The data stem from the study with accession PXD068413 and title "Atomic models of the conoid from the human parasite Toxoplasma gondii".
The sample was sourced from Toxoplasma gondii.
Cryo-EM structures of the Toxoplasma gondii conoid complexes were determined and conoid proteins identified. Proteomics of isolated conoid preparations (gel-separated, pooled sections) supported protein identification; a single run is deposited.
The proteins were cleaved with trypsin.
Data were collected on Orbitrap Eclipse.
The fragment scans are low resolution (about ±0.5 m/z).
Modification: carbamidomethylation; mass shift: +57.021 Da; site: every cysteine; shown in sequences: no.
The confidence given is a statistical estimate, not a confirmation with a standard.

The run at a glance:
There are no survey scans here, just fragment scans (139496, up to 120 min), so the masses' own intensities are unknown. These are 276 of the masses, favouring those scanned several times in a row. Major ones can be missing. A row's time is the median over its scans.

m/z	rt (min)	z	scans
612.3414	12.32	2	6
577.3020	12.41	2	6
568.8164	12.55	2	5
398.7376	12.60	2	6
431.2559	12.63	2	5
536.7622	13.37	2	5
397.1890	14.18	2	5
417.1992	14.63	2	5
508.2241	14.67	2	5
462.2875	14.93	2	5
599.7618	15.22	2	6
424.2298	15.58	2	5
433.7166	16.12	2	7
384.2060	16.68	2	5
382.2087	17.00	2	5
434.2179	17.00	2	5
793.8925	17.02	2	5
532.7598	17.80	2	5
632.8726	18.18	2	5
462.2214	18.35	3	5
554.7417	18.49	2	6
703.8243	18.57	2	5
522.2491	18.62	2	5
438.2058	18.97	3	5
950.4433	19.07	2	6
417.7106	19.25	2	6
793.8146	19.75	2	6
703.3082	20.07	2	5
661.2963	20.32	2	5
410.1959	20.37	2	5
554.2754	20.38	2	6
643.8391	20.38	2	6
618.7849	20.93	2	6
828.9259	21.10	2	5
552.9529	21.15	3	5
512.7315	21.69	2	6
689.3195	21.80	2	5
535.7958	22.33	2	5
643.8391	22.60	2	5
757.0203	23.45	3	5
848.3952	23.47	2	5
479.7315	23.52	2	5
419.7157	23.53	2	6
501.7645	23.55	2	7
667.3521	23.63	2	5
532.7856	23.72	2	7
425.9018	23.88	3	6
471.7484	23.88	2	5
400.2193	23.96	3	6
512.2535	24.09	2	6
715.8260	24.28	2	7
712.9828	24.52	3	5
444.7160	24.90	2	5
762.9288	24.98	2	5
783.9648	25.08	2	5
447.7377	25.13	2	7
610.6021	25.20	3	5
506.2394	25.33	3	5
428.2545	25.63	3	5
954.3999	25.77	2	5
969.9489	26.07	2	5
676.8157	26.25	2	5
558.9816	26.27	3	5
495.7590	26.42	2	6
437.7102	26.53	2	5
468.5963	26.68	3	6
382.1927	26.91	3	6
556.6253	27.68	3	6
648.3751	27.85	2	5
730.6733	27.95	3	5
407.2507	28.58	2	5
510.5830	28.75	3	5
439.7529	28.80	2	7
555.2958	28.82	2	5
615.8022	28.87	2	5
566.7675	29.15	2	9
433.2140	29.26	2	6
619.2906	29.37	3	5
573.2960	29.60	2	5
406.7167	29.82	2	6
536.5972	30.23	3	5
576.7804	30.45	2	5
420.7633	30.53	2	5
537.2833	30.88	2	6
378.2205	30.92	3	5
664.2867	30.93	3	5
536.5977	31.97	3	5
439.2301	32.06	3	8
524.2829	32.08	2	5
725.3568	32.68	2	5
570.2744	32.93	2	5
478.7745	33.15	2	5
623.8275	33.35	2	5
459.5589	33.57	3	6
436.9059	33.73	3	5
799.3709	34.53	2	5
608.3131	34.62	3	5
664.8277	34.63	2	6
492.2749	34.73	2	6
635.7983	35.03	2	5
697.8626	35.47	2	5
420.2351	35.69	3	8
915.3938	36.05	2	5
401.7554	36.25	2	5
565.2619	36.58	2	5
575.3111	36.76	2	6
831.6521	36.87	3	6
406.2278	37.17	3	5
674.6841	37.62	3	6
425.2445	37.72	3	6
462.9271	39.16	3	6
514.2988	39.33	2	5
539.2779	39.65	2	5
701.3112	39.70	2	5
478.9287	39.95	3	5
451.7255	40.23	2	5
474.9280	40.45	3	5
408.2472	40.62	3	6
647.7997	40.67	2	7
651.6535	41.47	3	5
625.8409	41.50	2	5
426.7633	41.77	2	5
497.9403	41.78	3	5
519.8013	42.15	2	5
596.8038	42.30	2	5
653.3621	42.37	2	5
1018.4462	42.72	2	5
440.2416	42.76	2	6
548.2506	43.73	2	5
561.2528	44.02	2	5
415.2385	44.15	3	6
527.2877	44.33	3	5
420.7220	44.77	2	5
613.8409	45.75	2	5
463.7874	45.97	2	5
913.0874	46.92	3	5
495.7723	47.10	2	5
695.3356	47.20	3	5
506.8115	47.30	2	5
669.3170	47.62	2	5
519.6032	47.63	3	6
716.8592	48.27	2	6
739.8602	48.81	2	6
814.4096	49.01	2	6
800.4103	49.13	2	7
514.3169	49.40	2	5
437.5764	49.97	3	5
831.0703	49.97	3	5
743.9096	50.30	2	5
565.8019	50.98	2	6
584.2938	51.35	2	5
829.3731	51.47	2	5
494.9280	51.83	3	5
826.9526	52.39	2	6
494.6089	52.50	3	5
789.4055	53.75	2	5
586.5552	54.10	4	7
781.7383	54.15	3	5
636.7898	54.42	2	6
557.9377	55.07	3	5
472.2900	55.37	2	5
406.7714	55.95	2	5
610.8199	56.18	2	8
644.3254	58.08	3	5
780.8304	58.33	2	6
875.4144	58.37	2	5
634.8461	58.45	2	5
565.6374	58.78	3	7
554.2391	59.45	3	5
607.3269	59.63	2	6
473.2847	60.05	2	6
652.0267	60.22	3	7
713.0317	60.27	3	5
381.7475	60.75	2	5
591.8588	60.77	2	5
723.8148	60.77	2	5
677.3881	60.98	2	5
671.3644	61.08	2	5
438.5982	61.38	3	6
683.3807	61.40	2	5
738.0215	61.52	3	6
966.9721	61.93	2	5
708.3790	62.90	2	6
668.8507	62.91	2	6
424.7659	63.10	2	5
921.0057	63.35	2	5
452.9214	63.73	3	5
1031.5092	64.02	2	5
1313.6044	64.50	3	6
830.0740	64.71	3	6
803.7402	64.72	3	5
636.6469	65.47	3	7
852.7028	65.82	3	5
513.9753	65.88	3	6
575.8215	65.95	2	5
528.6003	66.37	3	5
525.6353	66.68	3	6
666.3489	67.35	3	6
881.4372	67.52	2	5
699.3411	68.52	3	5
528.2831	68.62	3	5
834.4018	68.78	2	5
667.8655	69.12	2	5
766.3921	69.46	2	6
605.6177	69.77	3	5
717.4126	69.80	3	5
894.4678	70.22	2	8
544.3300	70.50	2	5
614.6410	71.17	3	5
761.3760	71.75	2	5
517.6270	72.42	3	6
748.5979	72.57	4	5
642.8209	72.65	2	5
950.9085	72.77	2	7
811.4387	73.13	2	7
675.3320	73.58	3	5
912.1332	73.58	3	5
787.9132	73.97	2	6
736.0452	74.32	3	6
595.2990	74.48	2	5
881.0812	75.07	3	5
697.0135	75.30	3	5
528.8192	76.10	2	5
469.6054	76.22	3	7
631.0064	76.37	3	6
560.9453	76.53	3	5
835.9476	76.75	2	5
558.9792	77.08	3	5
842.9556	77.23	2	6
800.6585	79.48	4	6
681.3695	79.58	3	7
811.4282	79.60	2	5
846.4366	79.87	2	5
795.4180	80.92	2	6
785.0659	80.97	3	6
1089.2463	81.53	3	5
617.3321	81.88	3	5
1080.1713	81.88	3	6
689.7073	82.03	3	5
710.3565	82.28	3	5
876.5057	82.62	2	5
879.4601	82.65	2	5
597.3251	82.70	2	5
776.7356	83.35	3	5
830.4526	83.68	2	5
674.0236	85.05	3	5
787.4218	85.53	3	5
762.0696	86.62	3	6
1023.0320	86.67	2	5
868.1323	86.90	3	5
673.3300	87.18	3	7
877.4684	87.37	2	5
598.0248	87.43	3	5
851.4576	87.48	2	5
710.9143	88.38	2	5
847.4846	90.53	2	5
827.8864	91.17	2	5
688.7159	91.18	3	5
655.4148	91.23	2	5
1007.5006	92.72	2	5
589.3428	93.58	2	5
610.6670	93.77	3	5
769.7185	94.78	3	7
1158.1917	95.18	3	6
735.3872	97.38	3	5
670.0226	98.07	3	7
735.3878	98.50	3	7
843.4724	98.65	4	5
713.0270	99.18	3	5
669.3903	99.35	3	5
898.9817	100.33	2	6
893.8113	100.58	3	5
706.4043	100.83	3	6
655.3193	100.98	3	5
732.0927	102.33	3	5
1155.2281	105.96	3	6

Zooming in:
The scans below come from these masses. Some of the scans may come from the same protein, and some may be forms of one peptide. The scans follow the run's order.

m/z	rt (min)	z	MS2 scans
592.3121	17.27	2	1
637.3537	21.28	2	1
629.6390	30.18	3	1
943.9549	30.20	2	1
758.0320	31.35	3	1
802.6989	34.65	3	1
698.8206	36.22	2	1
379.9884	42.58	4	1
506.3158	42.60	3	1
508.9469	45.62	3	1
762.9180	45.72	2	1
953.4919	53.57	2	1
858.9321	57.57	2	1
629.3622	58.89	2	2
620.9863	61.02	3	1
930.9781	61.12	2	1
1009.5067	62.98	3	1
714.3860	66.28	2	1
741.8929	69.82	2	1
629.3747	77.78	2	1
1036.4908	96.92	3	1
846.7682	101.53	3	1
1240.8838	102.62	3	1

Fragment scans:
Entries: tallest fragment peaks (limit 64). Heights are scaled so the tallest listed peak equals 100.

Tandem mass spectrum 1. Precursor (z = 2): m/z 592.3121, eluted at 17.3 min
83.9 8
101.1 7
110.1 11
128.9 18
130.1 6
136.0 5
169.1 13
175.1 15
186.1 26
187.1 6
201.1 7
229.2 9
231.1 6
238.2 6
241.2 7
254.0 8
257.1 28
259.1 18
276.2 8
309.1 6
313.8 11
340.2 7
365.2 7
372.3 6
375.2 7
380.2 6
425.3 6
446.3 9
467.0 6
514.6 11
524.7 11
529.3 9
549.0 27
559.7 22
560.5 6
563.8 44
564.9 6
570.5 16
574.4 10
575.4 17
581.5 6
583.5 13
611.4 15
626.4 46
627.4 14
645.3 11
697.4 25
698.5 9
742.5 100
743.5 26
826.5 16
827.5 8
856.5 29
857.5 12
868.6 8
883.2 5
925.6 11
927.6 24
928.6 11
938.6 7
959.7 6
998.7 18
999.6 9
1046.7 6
Peak annotations:
175.1  y1 +R
276.2  y2 +T
375.2  y3 +V
446.3  y4 +A
574.4  y5 +Q
645.3  y6 +A
742.5  y7 +P
856.5  y8 +N
927.6  y9 +A
563.8  y11++ +QA
186.1  b2 +GQ
257.1  b3 +A
259.1  y2-NH3
169.1  b2-NH3
425.3  b5-NH3
229.2  a3
583.5  precursor-H2O++
743.5  y7 iso1
857.5  y8 iso1
928.6  y9 iso1
Leading candidate: GQAANPAQAVTR, firm, 99%

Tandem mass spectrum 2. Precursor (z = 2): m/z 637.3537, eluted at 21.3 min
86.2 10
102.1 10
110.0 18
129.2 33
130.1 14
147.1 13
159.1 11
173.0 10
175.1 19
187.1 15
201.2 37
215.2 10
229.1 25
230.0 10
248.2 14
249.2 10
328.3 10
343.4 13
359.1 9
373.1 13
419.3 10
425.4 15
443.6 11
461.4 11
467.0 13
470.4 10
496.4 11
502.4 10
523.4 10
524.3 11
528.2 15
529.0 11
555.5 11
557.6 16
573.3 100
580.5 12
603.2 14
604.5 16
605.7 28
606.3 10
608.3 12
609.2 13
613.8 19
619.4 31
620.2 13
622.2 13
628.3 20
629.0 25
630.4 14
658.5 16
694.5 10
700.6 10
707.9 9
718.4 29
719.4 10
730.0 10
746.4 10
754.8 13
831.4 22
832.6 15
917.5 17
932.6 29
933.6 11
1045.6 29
Peak annotations:
147.1  y1 +K
603.2  y5
718.4  y6 +D
831.4  y7 +I
932.6  y8 +T
1045.6  y9 +L
523.4  y9++
229.1  b2 +EV
129.2  y1-H2O
328.3  y3-H2O
102.1  a1
201.2  a2
628.3  precursor-H2O++
86.2  imm. L/I
719.4  y6 iso1
832.6  y7 iso1
933.6  y8 iso1
Leading candidate: EVLTIDEQAKK, firm, 99%

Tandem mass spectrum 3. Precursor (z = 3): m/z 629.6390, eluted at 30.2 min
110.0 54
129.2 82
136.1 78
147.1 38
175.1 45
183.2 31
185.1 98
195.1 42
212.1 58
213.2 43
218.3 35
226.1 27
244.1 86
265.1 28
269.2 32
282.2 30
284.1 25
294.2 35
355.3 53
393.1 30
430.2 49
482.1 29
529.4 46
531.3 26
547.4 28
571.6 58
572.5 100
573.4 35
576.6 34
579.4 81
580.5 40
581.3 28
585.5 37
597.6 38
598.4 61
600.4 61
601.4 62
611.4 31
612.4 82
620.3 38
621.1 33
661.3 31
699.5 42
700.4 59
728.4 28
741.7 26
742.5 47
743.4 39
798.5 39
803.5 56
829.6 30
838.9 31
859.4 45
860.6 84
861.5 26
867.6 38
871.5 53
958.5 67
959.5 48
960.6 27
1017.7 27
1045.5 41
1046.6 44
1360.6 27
Peak annotations:
147.1  y1 +K
218.3  y2 +A
482.1  y4 +YT
579.4  y5 +P
742.5  y6 +Y
871.5  y7 +E
958.5  y8 +S
1360.6  y12
129.2  y1-H2O
185.1  a2
136.1  imm. Y
580.5  y5 iso1
959.5  y8 iso1
Leading candidate: LVGEKDTGESEYPYTAK, firm, 99%

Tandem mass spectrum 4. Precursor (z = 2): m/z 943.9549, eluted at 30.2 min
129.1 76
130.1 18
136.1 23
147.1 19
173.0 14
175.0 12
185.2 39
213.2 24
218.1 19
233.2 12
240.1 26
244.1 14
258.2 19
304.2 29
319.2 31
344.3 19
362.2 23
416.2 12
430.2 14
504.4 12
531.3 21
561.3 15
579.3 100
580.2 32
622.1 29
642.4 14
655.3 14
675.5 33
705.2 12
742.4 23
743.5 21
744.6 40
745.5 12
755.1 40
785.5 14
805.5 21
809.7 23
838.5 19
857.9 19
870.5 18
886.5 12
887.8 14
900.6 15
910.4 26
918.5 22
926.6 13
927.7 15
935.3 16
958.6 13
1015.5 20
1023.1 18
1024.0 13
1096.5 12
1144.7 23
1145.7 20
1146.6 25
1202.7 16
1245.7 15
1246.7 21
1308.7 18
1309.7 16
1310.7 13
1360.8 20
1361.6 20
Same neutral mass as scan 3, in a different charge state and at about the same time. Recurring here: scan 3's y1, y2, y5, y6, y8 and y12.
Peak annotations:
147.1  y1 +K
218.1  y2 +A
319.2  y3 +T
579.3  y5 +PY
742.4  y6 +Y
958.6  y8 +SE
1144.7  y10 +GE
1245.7  y11 +T
1360.8  y12 +D
744.6  y13++ +K
809.7  y14++ +E
213.2  b2 +LV
642.4  b6
743.5  b7 +T
1308.7  b12
129.1  y1-H2O
185.2  a2
136.1  imm. Y
580.2  y5 iso1
1145.7  y10 iso1
1309.7  b12 iso1
1361.6  y12 iso1
Leading candidate: LVGEKDTGESEYPYTAK, firm, 99%

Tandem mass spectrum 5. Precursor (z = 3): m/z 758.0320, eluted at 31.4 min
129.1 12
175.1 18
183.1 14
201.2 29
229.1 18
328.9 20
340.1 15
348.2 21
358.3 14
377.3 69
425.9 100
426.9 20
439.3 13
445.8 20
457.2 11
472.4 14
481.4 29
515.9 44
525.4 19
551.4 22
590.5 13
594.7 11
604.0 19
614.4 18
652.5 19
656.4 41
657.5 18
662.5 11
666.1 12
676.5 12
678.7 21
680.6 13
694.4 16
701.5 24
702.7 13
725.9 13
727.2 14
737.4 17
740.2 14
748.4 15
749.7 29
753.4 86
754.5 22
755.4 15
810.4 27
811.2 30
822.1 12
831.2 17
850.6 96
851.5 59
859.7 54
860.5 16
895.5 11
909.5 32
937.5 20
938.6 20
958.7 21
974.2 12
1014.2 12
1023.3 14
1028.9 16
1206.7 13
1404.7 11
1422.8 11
Peak annotations:
175.1  y1 +R
472.4  y4 +PAE
656.4  y6 +PS
328.9  y6++
753.4  y7 +P
377.3  y7++
850.6  y8 +P
425.9  y8++
937.5  y9 +S
811.2  y16++
1028.9  y21++
652.5  b7
1422.8  b15
358.3  y3-NH3
1404.7  b15-H2O
525.4  a6
657.5  y6 iso1
754.5  y7 iso1
851.5  y8 iso1
Leading candidate: DTPPAAVHSTEASASPPPSPAER, good, 90%

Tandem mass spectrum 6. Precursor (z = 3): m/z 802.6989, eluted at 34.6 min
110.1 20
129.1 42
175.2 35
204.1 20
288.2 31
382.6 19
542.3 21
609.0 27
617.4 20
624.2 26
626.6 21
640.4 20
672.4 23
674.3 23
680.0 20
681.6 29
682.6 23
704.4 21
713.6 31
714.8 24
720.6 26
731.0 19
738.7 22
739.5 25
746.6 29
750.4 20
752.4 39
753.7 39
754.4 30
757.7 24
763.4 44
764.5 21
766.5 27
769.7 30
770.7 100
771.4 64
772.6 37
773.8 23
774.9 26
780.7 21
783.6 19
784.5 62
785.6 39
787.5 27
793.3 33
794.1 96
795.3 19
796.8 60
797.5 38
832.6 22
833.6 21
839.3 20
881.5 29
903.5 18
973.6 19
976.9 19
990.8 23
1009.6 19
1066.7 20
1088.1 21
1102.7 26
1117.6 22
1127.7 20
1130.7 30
Peak annotations:
204.1  y2 +GK
617.4  y6
763.4  y14++
976.9  y19++
624.2  b6
752.4  b8 +GA
881.5  b9 +E
757.7  b15++
973.6  b18++ +EFR
1066.7  b20++ +GE
1130.7  b22++ +AG
129.1  a1 or y1-H2O
754.4  b22+++ or y14-H2O++
796.8  precursor-H2O+++
Leading candidate: RAPEGLGAETGDDEDEFRGEAGK, firm, 99%

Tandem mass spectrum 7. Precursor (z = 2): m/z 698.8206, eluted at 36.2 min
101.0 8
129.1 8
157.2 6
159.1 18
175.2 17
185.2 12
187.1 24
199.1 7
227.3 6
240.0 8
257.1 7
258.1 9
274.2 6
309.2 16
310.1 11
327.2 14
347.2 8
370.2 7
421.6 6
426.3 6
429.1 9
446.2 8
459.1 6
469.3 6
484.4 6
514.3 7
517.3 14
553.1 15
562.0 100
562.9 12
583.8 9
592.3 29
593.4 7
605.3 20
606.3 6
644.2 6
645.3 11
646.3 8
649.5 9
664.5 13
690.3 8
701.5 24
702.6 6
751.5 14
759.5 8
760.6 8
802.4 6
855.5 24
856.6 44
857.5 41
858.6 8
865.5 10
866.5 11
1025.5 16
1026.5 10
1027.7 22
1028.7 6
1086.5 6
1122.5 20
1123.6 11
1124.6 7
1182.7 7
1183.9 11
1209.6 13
Peak annotations:
175.2  y1 +R
347.2  y3 +GD
446.2  y4 +V
517.3  y5 +A
664.5  y6 +F
751.5  y7 +S
865.5  y8 +N
1025.5  y9 +C
1122.5  y10 +P
562.0  y10++
1209.6  y11 +S
605.3  y11++
187.1  b2 +SV
274.2  b3 +S
645.3  b6 +PCN
157.2  y1-H2O
159.1  a2
1026.5  y9 iso1
1123.6  y10 iso1
Leading candidate: SVSPCNSFAVGDR at M+1, firm, 99%

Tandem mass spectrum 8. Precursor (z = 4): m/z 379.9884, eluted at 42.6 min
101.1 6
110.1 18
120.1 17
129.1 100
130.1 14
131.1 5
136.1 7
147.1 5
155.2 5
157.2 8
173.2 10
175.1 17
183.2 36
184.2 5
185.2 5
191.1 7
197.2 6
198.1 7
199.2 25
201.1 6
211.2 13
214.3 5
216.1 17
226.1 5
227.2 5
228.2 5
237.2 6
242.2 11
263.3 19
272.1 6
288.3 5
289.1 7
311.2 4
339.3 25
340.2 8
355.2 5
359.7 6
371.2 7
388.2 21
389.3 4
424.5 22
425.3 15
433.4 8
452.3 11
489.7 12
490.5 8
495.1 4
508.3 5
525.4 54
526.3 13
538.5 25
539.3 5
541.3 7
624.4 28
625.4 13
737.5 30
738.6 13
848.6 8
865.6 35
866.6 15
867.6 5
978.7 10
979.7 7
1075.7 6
Peak annotations:
175.1  y1 +R
289.1  y2 +N
388.2  y3 +V
525.4  y4 +H
263.3  y4++
624.4  y5 +V
737.5  y6 +L
865.6  y7 +Q
433.4  y7++
978.7  y8 +L
489.7  y8++
1075.7  y9 +P
538.5  y9++
157.2  y1-H2O
199.2  a2
110.1  imm. H
389.3  y3 iso1
526.3  y4 iso1
625.4  y5 iso1
738.6  y6 iso1
866.6  y7 iso1
979.7  y8 iso1
Leading candidate: LLSKPLQLVHVNR, firm, 99%

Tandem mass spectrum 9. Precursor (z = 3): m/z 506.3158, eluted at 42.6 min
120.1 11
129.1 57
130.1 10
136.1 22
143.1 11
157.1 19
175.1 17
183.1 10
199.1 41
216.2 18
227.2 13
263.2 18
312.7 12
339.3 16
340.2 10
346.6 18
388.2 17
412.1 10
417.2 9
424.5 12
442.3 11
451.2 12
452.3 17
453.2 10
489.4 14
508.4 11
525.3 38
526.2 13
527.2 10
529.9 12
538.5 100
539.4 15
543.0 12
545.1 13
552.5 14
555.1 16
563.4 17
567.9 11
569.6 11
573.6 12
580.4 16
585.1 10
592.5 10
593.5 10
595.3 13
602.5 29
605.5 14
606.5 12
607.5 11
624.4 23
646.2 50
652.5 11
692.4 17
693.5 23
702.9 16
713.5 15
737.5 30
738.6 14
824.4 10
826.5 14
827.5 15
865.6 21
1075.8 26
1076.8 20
The same neutral mass as scan 8, at another charge and at about the same time. The peaks in common include that scan's y3, y4, y4++, y5, y6, y7, y9 and y9++.
Peak annotations:
175.1  y1 +R
388.2  y3 +VN
525.3  y4 +H
263.2  y4++
624.4  y5 +V
737.5  y6 +L
865.6  y7 +Q
1075.8  y9 +PL
538.5  y9++
602.5  y10++ +K
646.2  y11++ +S
227.2  b2 +LL
442.3  b4 +SK
652.5  b6 +PL
157.1  y1-H2O
199.1  a2
526.2  y4 iso1
738.6  y6 iso1
1076.8  y9 iso1
Leading candidate: LLSKPLQLVHVNR, firm, 99%

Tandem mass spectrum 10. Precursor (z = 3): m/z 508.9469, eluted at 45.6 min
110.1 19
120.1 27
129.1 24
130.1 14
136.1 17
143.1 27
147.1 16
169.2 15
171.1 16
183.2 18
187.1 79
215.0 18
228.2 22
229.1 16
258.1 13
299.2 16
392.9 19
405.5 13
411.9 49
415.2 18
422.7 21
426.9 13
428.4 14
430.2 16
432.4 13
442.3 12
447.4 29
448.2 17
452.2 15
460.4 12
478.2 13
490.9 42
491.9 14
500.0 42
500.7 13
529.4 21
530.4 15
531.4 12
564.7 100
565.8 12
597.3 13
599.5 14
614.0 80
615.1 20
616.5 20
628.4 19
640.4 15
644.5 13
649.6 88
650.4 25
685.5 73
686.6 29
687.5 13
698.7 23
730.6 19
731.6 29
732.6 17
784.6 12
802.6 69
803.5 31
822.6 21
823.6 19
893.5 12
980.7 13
Peak annotations:
442.3  y4
529.4  y5 +S
628.4  y6 +V
685.5  y7 +G
411.9  y8++ +H
893.5  y9 +A
447.4  y9++
980.7  y10 +S
490.9  y10++
564.7  y11++ +F
614.0  y12++ +V
649.6  y13++ +A
129.1  b2 +GA
228.2  b3 +V
299.2  b4 +A
110.1  imm. H
120.1  imm. F
686.6  y7 iso1
Leading candidate: GAVAVFSAHGVSPAVR, firm, 99%

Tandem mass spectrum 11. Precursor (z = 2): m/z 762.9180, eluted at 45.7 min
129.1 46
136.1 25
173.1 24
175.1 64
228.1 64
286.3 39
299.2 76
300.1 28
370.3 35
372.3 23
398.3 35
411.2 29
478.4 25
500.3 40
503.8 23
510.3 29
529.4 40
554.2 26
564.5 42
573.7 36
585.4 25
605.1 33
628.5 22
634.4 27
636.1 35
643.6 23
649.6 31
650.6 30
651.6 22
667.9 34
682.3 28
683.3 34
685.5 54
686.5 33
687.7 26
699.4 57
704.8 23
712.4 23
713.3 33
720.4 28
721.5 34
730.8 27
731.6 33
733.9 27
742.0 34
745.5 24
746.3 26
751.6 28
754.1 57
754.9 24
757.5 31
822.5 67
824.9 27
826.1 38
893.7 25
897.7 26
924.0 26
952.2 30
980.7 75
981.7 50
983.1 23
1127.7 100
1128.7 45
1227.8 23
The same neutral mass as scan 10, in a different charge state and at about the same time. Recurring here: scan 10's b4, y5, y6, y7, y9, y10, y11++ and y13++.
Peak annotations:
175.1  y1 +R
529.4  y5
628.5  y6 +V
685.5  y7 +G
822.5  y8 +H
893.7  y9 +A
980.7  y10 +S
1127.7  y11 +F
564.5  y11++
649.6  y13++ +AV
129.1  b2 +GA
228.1  b3 +V
299.2  b4 +A
398.3  b5 +V
897.7  b10
370.3  a5
754.1  precursor-H2O++
981.7  y10 iso1
1128.7  y11 iso1
Leading candidate: GAVAVFSAHGVSPAVR, firm, 99%

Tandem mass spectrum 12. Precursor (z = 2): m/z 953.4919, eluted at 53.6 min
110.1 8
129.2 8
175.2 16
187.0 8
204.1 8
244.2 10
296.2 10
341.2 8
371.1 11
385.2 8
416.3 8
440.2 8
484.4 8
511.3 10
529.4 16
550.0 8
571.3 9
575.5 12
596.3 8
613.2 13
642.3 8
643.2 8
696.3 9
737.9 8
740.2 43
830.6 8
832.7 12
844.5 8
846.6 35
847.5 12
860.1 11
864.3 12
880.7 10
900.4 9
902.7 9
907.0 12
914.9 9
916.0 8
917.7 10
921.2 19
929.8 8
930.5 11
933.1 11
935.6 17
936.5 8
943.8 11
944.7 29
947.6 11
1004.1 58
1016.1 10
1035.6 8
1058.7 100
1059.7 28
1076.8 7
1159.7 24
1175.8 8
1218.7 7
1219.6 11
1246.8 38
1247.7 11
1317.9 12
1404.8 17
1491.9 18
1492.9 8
Peak annotations:
175.2  y1 +R
832.7  y8
1058.7  y10 +PE
1159.7  y11 +T
1246.8  y12 +S
1317.9  y13 +A
1404.8  y14 +S
1491.9  y15 +S
830.6  b9-H2O
484.4  b5-H2O or y5-NH3
944.7  precursor-H2O++
1059.7  y10 iso1
1247.7  y12 iso1
1492.9  y15 iso1
Leading candidate: ISLTSSASTPEETTGAVVR, good, 90%

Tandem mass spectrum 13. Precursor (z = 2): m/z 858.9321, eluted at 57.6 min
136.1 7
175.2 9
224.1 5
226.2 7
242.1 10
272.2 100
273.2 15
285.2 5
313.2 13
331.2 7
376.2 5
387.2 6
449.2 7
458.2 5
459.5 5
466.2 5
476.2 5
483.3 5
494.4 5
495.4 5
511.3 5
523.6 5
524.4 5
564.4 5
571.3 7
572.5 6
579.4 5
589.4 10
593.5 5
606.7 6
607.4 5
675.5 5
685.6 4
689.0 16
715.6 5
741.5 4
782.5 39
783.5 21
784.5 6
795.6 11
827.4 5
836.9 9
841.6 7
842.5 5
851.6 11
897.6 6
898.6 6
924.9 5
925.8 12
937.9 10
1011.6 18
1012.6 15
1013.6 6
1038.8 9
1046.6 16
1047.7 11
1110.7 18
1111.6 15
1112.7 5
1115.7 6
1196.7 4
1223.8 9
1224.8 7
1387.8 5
Peak annotations:
175.2  y1 +R
272.2  y2 +P
387.2  y3 +D
571.3  y5 +AI
782.5  y7 +PN
897.6  y8 +D
449.2  y8++
1011.6  y9 +N
1110.7  y10 +V
1223.8  y11 +L
331.2  b4
494.4  b5 +Y
607.4  b6 +L
483.3  y4-NH3
242.1  b3-H2O
313.2  b4-H2O
476.2  b5-H2O
589.4  b6-H2O
466.2  a5
579.4  a6
136.1  imm. Y
783.5  y7 iso1
1111.6  y10 iso1
1224.8  y11 iso1
Leading candidate: GTTAYLVNDPNAIDPR, firm, 99%

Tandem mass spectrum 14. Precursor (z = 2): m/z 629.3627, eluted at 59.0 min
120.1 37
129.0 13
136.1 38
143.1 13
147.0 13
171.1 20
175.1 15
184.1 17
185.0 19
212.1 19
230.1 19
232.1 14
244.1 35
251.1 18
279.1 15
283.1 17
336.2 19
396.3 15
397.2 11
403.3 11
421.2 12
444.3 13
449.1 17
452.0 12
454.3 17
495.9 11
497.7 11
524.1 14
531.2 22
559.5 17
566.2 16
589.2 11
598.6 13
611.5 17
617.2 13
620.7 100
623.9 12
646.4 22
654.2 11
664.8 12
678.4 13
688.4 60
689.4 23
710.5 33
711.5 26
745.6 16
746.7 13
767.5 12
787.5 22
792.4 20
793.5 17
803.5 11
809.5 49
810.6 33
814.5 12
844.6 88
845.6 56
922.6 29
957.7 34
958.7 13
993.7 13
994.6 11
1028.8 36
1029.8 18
Peak annotations:
175.1  y1 +R
559.5  y5
688.4  y6 +E
787.5  y7 +V
844.6  y8 +G
957.7  y9 +L
1028.8  y10 +A
230.1  b2 +QT
212.1  b2-H2O
283.1  b3-H2O
396.3  b4-H2O
454.3  b5-NH3
620.7  precursor-H2O++
689.4  y6 iso1
845.6  y8 iso1
958.7  y9 iso1
1029.8  y10 iso1
Leading candidate: QTALGVETLVAR, firm, 99%

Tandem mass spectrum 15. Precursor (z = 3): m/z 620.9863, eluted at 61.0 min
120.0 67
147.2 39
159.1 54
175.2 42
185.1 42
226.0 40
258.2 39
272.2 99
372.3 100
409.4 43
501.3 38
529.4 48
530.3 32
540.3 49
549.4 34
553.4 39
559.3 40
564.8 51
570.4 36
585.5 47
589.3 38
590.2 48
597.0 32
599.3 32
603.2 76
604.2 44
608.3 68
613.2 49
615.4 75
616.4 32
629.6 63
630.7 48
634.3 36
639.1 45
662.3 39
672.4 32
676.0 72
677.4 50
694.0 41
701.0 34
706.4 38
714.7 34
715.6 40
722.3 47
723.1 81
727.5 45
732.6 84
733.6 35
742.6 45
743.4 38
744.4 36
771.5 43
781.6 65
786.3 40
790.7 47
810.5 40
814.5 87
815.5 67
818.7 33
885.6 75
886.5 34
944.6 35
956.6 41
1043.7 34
Peak annotations:
147.2  y1 +K
372.3  y3 +PQ
501.3  y4 +E
615.4  y5 +N
814.5  y7 +AQ
885.6  y8 +A
956.6  y9 +A
1043.7  y10 +S
722.3  y15++
159.1  b2 +SA
272.2  b3 +I
120.0  imm. F
616.4  y5 iso1
886.5  y8 iso1
Leading candidate: SAIFSGLAASAAAQNEPQK, firm, 99%

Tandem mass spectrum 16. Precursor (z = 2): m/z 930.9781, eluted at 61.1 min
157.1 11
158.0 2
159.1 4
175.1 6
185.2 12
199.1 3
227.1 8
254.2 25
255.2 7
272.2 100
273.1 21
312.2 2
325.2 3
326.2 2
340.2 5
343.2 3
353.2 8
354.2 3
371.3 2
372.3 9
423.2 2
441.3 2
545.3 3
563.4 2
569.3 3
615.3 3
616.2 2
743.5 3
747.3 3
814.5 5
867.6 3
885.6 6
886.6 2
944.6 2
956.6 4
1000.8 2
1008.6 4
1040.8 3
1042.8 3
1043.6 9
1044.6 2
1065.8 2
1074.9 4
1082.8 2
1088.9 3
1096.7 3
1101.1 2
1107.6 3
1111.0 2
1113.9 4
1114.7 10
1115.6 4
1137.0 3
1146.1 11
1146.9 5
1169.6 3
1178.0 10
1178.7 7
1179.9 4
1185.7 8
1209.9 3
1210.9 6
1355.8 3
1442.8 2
The same neutral mass as scan 15, in a different charge state and at about the same time. Recurring here: that scan's b2, b3, y3, y5, y7, y8, y9 and y10.
Peak annotations:
372.3  y3 +PQK
615.3  y5 +NE
743.5  y6 +Q
814.5  y7 +A
885.6  y8 +A
956.6  y9 +A
1043.6  y10 +S
1114.7  y11 +A
1185.7  y12 +A
1355.8  y14 +GL
1442.8  y15 +S
159.1  b2 +SA
272.2  b3 +I
563.4  b6 +FSG
747.3  b8 +LA
867.6  y8-H2O
1096.7  y11-H2O
254.2  b3-H2O
545.3  b6-H2O
886.6  y8 iso1
1044.6  y10 iso1
1115.6  y11 iso1
Leading candidate: SAIFSGLAASAAAQNEPQK, firm, 99%

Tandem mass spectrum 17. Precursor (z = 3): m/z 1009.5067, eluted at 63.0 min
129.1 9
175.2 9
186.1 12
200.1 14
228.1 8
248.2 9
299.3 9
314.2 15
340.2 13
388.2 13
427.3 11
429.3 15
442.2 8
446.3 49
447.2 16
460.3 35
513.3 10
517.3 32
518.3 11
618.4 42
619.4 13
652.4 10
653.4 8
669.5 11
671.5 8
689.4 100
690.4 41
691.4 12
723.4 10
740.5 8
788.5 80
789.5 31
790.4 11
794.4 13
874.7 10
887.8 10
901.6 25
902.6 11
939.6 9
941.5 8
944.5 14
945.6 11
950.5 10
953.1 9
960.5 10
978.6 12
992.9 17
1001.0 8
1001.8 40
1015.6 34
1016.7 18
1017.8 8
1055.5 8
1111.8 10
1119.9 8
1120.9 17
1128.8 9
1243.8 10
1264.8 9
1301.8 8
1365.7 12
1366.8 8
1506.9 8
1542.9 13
Peak annotations:
175.2  y1 +R
446.3  y4 +PSS
517.3  y5 +A
618.4  y6 +T
689.4  y7 +A
788.5  y8 +V
901.6  y9 +L
1015.6  y10 +N
1128.8  y11 +L
186.1  b2 +AN
299.3  b3 +L
427.3  b4 +Q
669.5  b6 +NQ
740.5  b7 +A
939.6  b9 +AK
1365.7  b13
429.3  y4-NH3
652.4  b6-NH3
723.4  b7-NH3
794.4  b8-NH3
1243.8  y12 or y24++
447.2  y4 iso1
518.3  y5 iso1
619.4  y6 iso1
690.4  y7 iso1
789.5  y8 iso1
902.6  y9 iso1
1016.7  y10 iso1
1366.8  b13 iso1
Leading candidate: ANLQNQAAKPDTLSSDEDLNLVATAPSSR, firm, 99%

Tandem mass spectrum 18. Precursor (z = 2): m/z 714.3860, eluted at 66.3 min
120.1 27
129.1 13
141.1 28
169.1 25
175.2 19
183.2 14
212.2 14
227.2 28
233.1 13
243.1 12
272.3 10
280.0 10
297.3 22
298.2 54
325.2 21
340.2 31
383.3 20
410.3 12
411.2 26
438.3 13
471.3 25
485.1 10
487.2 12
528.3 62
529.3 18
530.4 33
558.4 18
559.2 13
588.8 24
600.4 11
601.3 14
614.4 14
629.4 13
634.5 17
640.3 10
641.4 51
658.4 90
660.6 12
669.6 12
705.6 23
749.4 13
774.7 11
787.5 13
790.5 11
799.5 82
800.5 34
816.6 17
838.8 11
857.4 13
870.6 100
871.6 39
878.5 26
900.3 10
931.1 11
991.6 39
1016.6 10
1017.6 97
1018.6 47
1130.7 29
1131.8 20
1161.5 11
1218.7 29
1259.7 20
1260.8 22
Peak annotations:
175.2  y1 +R
471.3  y4 +PAQ
528.3  y5 +G
641.4  y6 +L
799.5  y8 +SA
870.6  y9 +A
1017.6  y10 +F
1130.7  y11 +L
1259.7  y12 +E
169.1  b2 +AP
298.2  b3 +E
411.2  b4 +L
558.4  b5 +F
629.4  b6 +A
787.5  b8 +SA
141.1  a2
383.3  a4
530.4  a5
601.3  a6
705.6  precursor-H2O++
120.1  imm. F
529.3  y5 iso1
800.5  y8 iso1
871.6  y9 iso1
1018.6  y10 iso1
1131.8  y11 iso1
Leading candidate: APELFASALGPAQR, firm, 99%

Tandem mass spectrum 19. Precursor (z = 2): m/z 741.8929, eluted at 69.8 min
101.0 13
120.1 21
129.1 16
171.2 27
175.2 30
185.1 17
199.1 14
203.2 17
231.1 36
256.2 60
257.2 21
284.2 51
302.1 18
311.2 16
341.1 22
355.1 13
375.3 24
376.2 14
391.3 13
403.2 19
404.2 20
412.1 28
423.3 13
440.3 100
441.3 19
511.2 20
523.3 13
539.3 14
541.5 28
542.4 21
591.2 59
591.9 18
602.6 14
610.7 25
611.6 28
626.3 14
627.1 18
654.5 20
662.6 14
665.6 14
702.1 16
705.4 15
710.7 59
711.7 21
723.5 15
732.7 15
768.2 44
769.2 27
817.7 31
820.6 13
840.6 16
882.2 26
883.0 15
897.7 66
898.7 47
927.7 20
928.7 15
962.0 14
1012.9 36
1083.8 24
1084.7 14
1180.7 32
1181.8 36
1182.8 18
Peak annotations:
175.2  y1 +R
440.3  y4 +PPA
541.5  y5 +T
654.5  y6 +L
840.6  y8 +VS
897.7  y9 +G
1083.8  y10 +W
1180.7  y11 +P
591.2  y11++
231.1  b2 +TE
302.1  b3 +A
423.3  y4-NH3
523.3  y5-H2O
284.2  b3-H2O
203.2  a2
723.5  b7-H2O or y7-H2O
732.7  precursor-H2O++
441.3  y4 iso1
898.7  y9 iso1
1084.7  y10 iso1
Leading candidate: TEAPWGVSLTPPAR at M+1, firm, 99%

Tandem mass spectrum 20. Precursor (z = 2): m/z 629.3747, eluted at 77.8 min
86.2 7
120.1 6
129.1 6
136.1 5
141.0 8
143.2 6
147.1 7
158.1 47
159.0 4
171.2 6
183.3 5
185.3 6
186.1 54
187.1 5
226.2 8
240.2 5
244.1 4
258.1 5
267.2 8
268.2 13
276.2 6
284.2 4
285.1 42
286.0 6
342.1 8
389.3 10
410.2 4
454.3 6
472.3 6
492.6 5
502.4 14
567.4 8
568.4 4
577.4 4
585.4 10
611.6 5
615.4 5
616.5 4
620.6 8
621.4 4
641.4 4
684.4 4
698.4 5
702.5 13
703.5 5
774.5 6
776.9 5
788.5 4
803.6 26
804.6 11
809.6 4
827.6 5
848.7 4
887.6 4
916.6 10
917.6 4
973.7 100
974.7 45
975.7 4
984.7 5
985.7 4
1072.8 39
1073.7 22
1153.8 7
Peak annotations:
147.1  y1 +K
276.2  y2 +E
389.3  y3 +L
502.4  y4 +L
615.4  y5 +L
702.5  y6 +S
803.6  y7 +T
916.6  y8 +L
973.7  y9 +G
1072.8  y10 +V
186.1  b2 +NA
285.1  b3 +V
342.1  b4 +G
129.1  y1-H2O
258.1  y2-H2O
684.4  y6-H2O
267.2  b3-H2O
268.2  b3-NH3
158.1  a2
620.6  precursor-H2O++
86.2  imm. L/I
703.5  y6 iso1
804.6  y7 iso1
917.6  y8 iso1
974.7  y9 iso1
1073.7  y10 iso1
Leading candidate: NAVGLTSLLLEK, firm, 99%

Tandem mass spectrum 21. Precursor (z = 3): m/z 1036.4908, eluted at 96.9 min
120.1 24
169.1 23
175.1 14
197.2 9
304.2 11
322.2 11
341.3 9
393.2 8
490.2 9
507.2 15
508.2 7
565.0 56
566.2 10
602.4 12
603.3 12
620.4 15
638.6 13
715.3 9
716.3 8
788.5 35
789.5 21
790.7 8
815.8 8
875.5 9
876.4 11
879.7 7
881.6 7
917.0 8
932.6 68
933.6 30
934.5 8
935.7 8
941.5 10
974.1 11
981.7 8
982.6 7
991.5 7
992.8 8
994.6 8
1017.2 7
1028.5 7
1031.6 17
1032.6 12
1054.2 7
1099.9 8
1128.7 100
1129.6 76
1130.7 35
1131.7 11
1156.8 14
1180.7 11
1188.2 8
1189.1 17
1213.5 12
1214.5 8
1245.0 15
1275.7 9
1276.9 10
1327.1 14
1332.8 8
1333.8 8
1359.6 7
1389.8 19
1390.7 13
Peak annotations:
788.5  y7
875.5  y8 +S
932.6  y9 +G
1031.6  y10 +V
1128.7  y11 +P
565.0  y11++
1275.7  y12 +F
638.6  y12++
1332.8  y13 +G
1389.8  y14 +G
1188.2  y23++
322.2  b3 +SSF
393.2  b4 +A
197.2  b4++
917.0  b18++
304.2  b3-H2O
879.7  b17-H2O++
981.7  b19-H2O++
175.1  b2 or y1
490.2  y4-NH3 or b5-NH3
507.2  y4 or b5
602.4  b6-H2O or y5-H2O
603.3  b6-NH3 or y5-NH3
620.4  y5 or b6
1245.0  y24++ or b25++
120.1  imm. F
789.5  y7 iso1
933.6  y9 iso1
1032.6  y10 iso1
1129.6  y11 iso1
1333.8  y13 iso1
1390.7  y14 iso1
Leading candidate: SSFANLLLDDSHM[Oxidation]LSAGGFPVGSPALCGDR, firm, 99%

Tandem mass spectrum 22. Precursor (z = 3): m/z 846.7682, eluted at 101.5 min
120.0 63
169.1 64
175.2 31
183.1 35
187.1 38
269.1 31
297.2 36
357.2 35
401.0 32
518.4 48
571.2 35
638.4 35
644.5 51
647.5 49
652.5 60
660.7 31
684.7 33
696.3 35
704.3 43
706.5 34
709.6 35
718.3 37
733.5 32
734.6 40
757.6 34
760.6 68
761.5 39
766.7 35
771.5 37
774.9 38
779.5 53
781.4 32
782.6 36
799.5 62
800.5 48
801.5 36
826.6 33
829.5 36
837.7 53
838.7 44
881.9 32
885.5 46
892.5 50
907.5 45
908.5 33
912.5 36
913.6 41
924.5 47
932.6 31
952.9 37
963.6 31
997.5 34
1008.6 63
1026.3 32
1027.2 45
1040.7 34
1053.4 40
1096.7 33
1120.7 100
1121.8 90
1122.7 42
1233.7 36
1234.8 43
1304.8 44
Peak annotations:
518.4  y6
647.5  y7 +E
760.6  y8 +L
907.5  y9 +F
1008.6  y10 +T
1304.8  y13 +PAQ
709.6  y14++ +L
187.1  b2 +DA
779.5  b8
892.5  b9 +L
1120.7  b11 +LD
1233.7  b12 +L
120.0  imm. F
761.5  y8 iso1
908.5  y9 iso1
1121.8  b11 iso1
Leading candidate: DAEALHAALLDLPAQTFLEGADAGK at M+1, good, 90%

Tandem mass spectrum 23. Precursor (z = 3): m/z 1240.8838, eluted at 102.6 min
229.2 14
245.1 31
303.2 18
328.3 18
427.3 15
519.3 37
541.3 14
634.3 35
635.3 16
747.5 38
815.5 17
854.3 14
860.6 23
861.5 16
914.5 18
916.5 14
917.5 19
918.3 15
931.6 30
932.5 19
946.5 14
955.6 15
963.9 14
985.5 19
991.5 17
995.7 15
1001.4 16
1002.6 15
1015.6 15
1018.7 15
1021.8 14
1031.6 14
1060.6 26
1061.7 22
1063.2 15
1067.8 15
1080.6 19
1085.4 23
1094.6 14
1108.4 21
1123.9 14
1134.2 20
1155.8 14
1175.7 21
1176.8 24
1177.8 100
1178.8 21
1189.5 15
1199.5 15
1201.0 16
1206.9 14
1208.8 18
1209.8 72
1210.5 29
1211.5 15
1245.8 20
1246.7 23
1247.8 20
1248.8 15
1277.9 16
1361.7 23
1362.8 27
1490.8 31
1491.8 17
Peak annotations:
303.2  y2 +QR
519.3  y4 +SE
634.3  y5 +D
747.5  y6 +L
860.6  y7 +L
931.6  y8 +A
1060.6  y9 +E
1175.7  y10 +D
1246.7  y11 +A
1361.7  y12 +D
1490.8  y13 +E
1094.6  b11
1176.8  y21-H2O++
815.5  b9-H2O
916.5  b10-H2O
917.5  b10-NH3 or y16++
635.3  y5 iso1
861.5  y7 iso1
932.5  y8 iso1
1061.7  y9 iso1
1247.8  y11 iso1
1491.8  y13 iso1
Leading candidate: SSNPFATGATCAGEQSSFSPFVEDADEALLDSEQR, good, 90%

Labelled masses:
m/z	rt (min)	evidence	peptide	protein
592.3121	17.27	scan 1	GQAANPAQAVTR	Guanylate-binding protein (A0A7J6JXV1)
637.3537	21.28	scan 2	EVLTIDEQAKK	Guanylate-binding protein (A0A7J6JXV1)
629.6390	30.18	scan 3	LVGEKDTGESEYPYTAK	Guanylate-binding protein (A0A7J6JXV1)
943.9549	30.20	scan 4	LVGEKDTGESEYPYTAK	Guanylate-binding protein (A0A7J6JXV1)
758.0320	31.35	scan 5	DTPPAAVHSTEASASPPPSPAER	Guanylate-binding protein (A0A7J6JXV1)
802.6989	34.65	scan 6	RAPEGLGAETGDDEDEFRGEAGK	Guanylate-binding protein (A0A7J6JXV1)
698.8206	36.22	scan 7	SVSPCNSFAVGDR at M+1	Guanylate-binding protein (A0A7J6JXV1)
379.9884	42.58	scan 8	LLSKPLQLVHVNR	Guanylate-binding protein (A0A7J6JXV1)
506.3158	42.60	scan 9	LLSKPLQLVHVNR	Guanylate-binding protein (A0A7J6JXV1)
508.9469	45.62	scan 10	GAVAVFSAHGVSPAVR	4-hydroxy-3-methylbut-2-enyl diphosphate reductase (S8EUV8)
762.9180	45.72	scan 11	GAVAVFSAHGVSPAVR	4-hydroxy-3-methylbut-2-enyl diphosphate reductase (S8EUV8)
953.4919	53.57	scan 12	ISLTSSASTPEETTGAVVR	4-hydroxy-3-methylbut-2-enyl diphosphate reductase (S8EUV8)
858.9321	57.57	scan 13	GTTAYLVNDPNAIDPR	4-hydroxy-3-methylbut-2-enyl diphosphate reductase (S8EUV8)
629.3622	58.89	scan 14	QTALGVETLVAR	4-hydroxy-3-methylbut-2-enyl diphosphate reductase (S8EUV8)
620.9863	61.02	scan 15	SAIFSGLAASAAAQNEPQK	Guanylate-binding protein (A0A7J6JXV1)
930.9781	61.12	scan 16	SAIFSGLAASAAAQNEPQK	Guanylate-binding protein (A0A7J6JXV1)
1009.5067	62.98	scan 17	ANLQNQAAKPDTLSSDEDLNLVATAPSSR	Guanylate-binding protein (A0A7J6JXV1)
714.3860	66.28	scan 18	APELFASALGPAQR	Guanylate-binding protein (A0A7J6JXV1)
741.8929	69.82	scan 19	TEAPWGVSLTPPAR at M+1	Guanylate-binding protein (A0A7J6JXV1)
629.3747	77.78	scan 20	NAVGLTSLLLEK	Guanylate-binding protein (A0A7J6JXV1)
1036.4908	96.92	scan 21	SSFANLLLDDSHM[Oxidation]LSAGGFPVGSPALCGDR	Guanylate-binding protein (A0A7J6JXV1)
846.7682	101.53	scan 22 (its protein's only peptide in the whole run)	DAEALHAALLDLPAQTFLEGADAGK at M+1	Vps53 family, N-terminal protein (S8FBD8) (rests on one peptide)
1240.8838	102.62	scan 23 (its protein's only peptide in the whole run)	SSNPFATGATCAGEQSSFSPFVEDADEALLDSEQR	Vps53 family, N-terminal protein (S8FBD8) (rests on one peptide)

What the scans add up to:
- Scans 1, 2, 3, 4, 5, 6, 7, 8, 9, 15, 16, 17, 18, 19, 20 and 21: 13 peptides of Guanylate-binding protein (TGRH88_049740, A0A7J6JXV1). These scans cover residues 13-26, 104-117, 128-156, 192-210, 216-244, 488-510, 591-602, 612-624, 629-639, 663-692 and 697-732 of its 1396 residues.
- Scans 10, 11, 12, 13 and 14: 4 peptides of 4-hydroxy-3-methylbut-2-enyl diphosphate reductase (TGME49_227420, S8EUV8). These scans cover residues 451-466, 621-636, 644-662 and 705-716 of its 718 residues.
- Scans 22 and 23: 2 peptides of Vps53 family, N-terminal protein (TGME49_297230, S8FBD8). These scans cover residues 284-318 and 915-939 of its 1028 residues.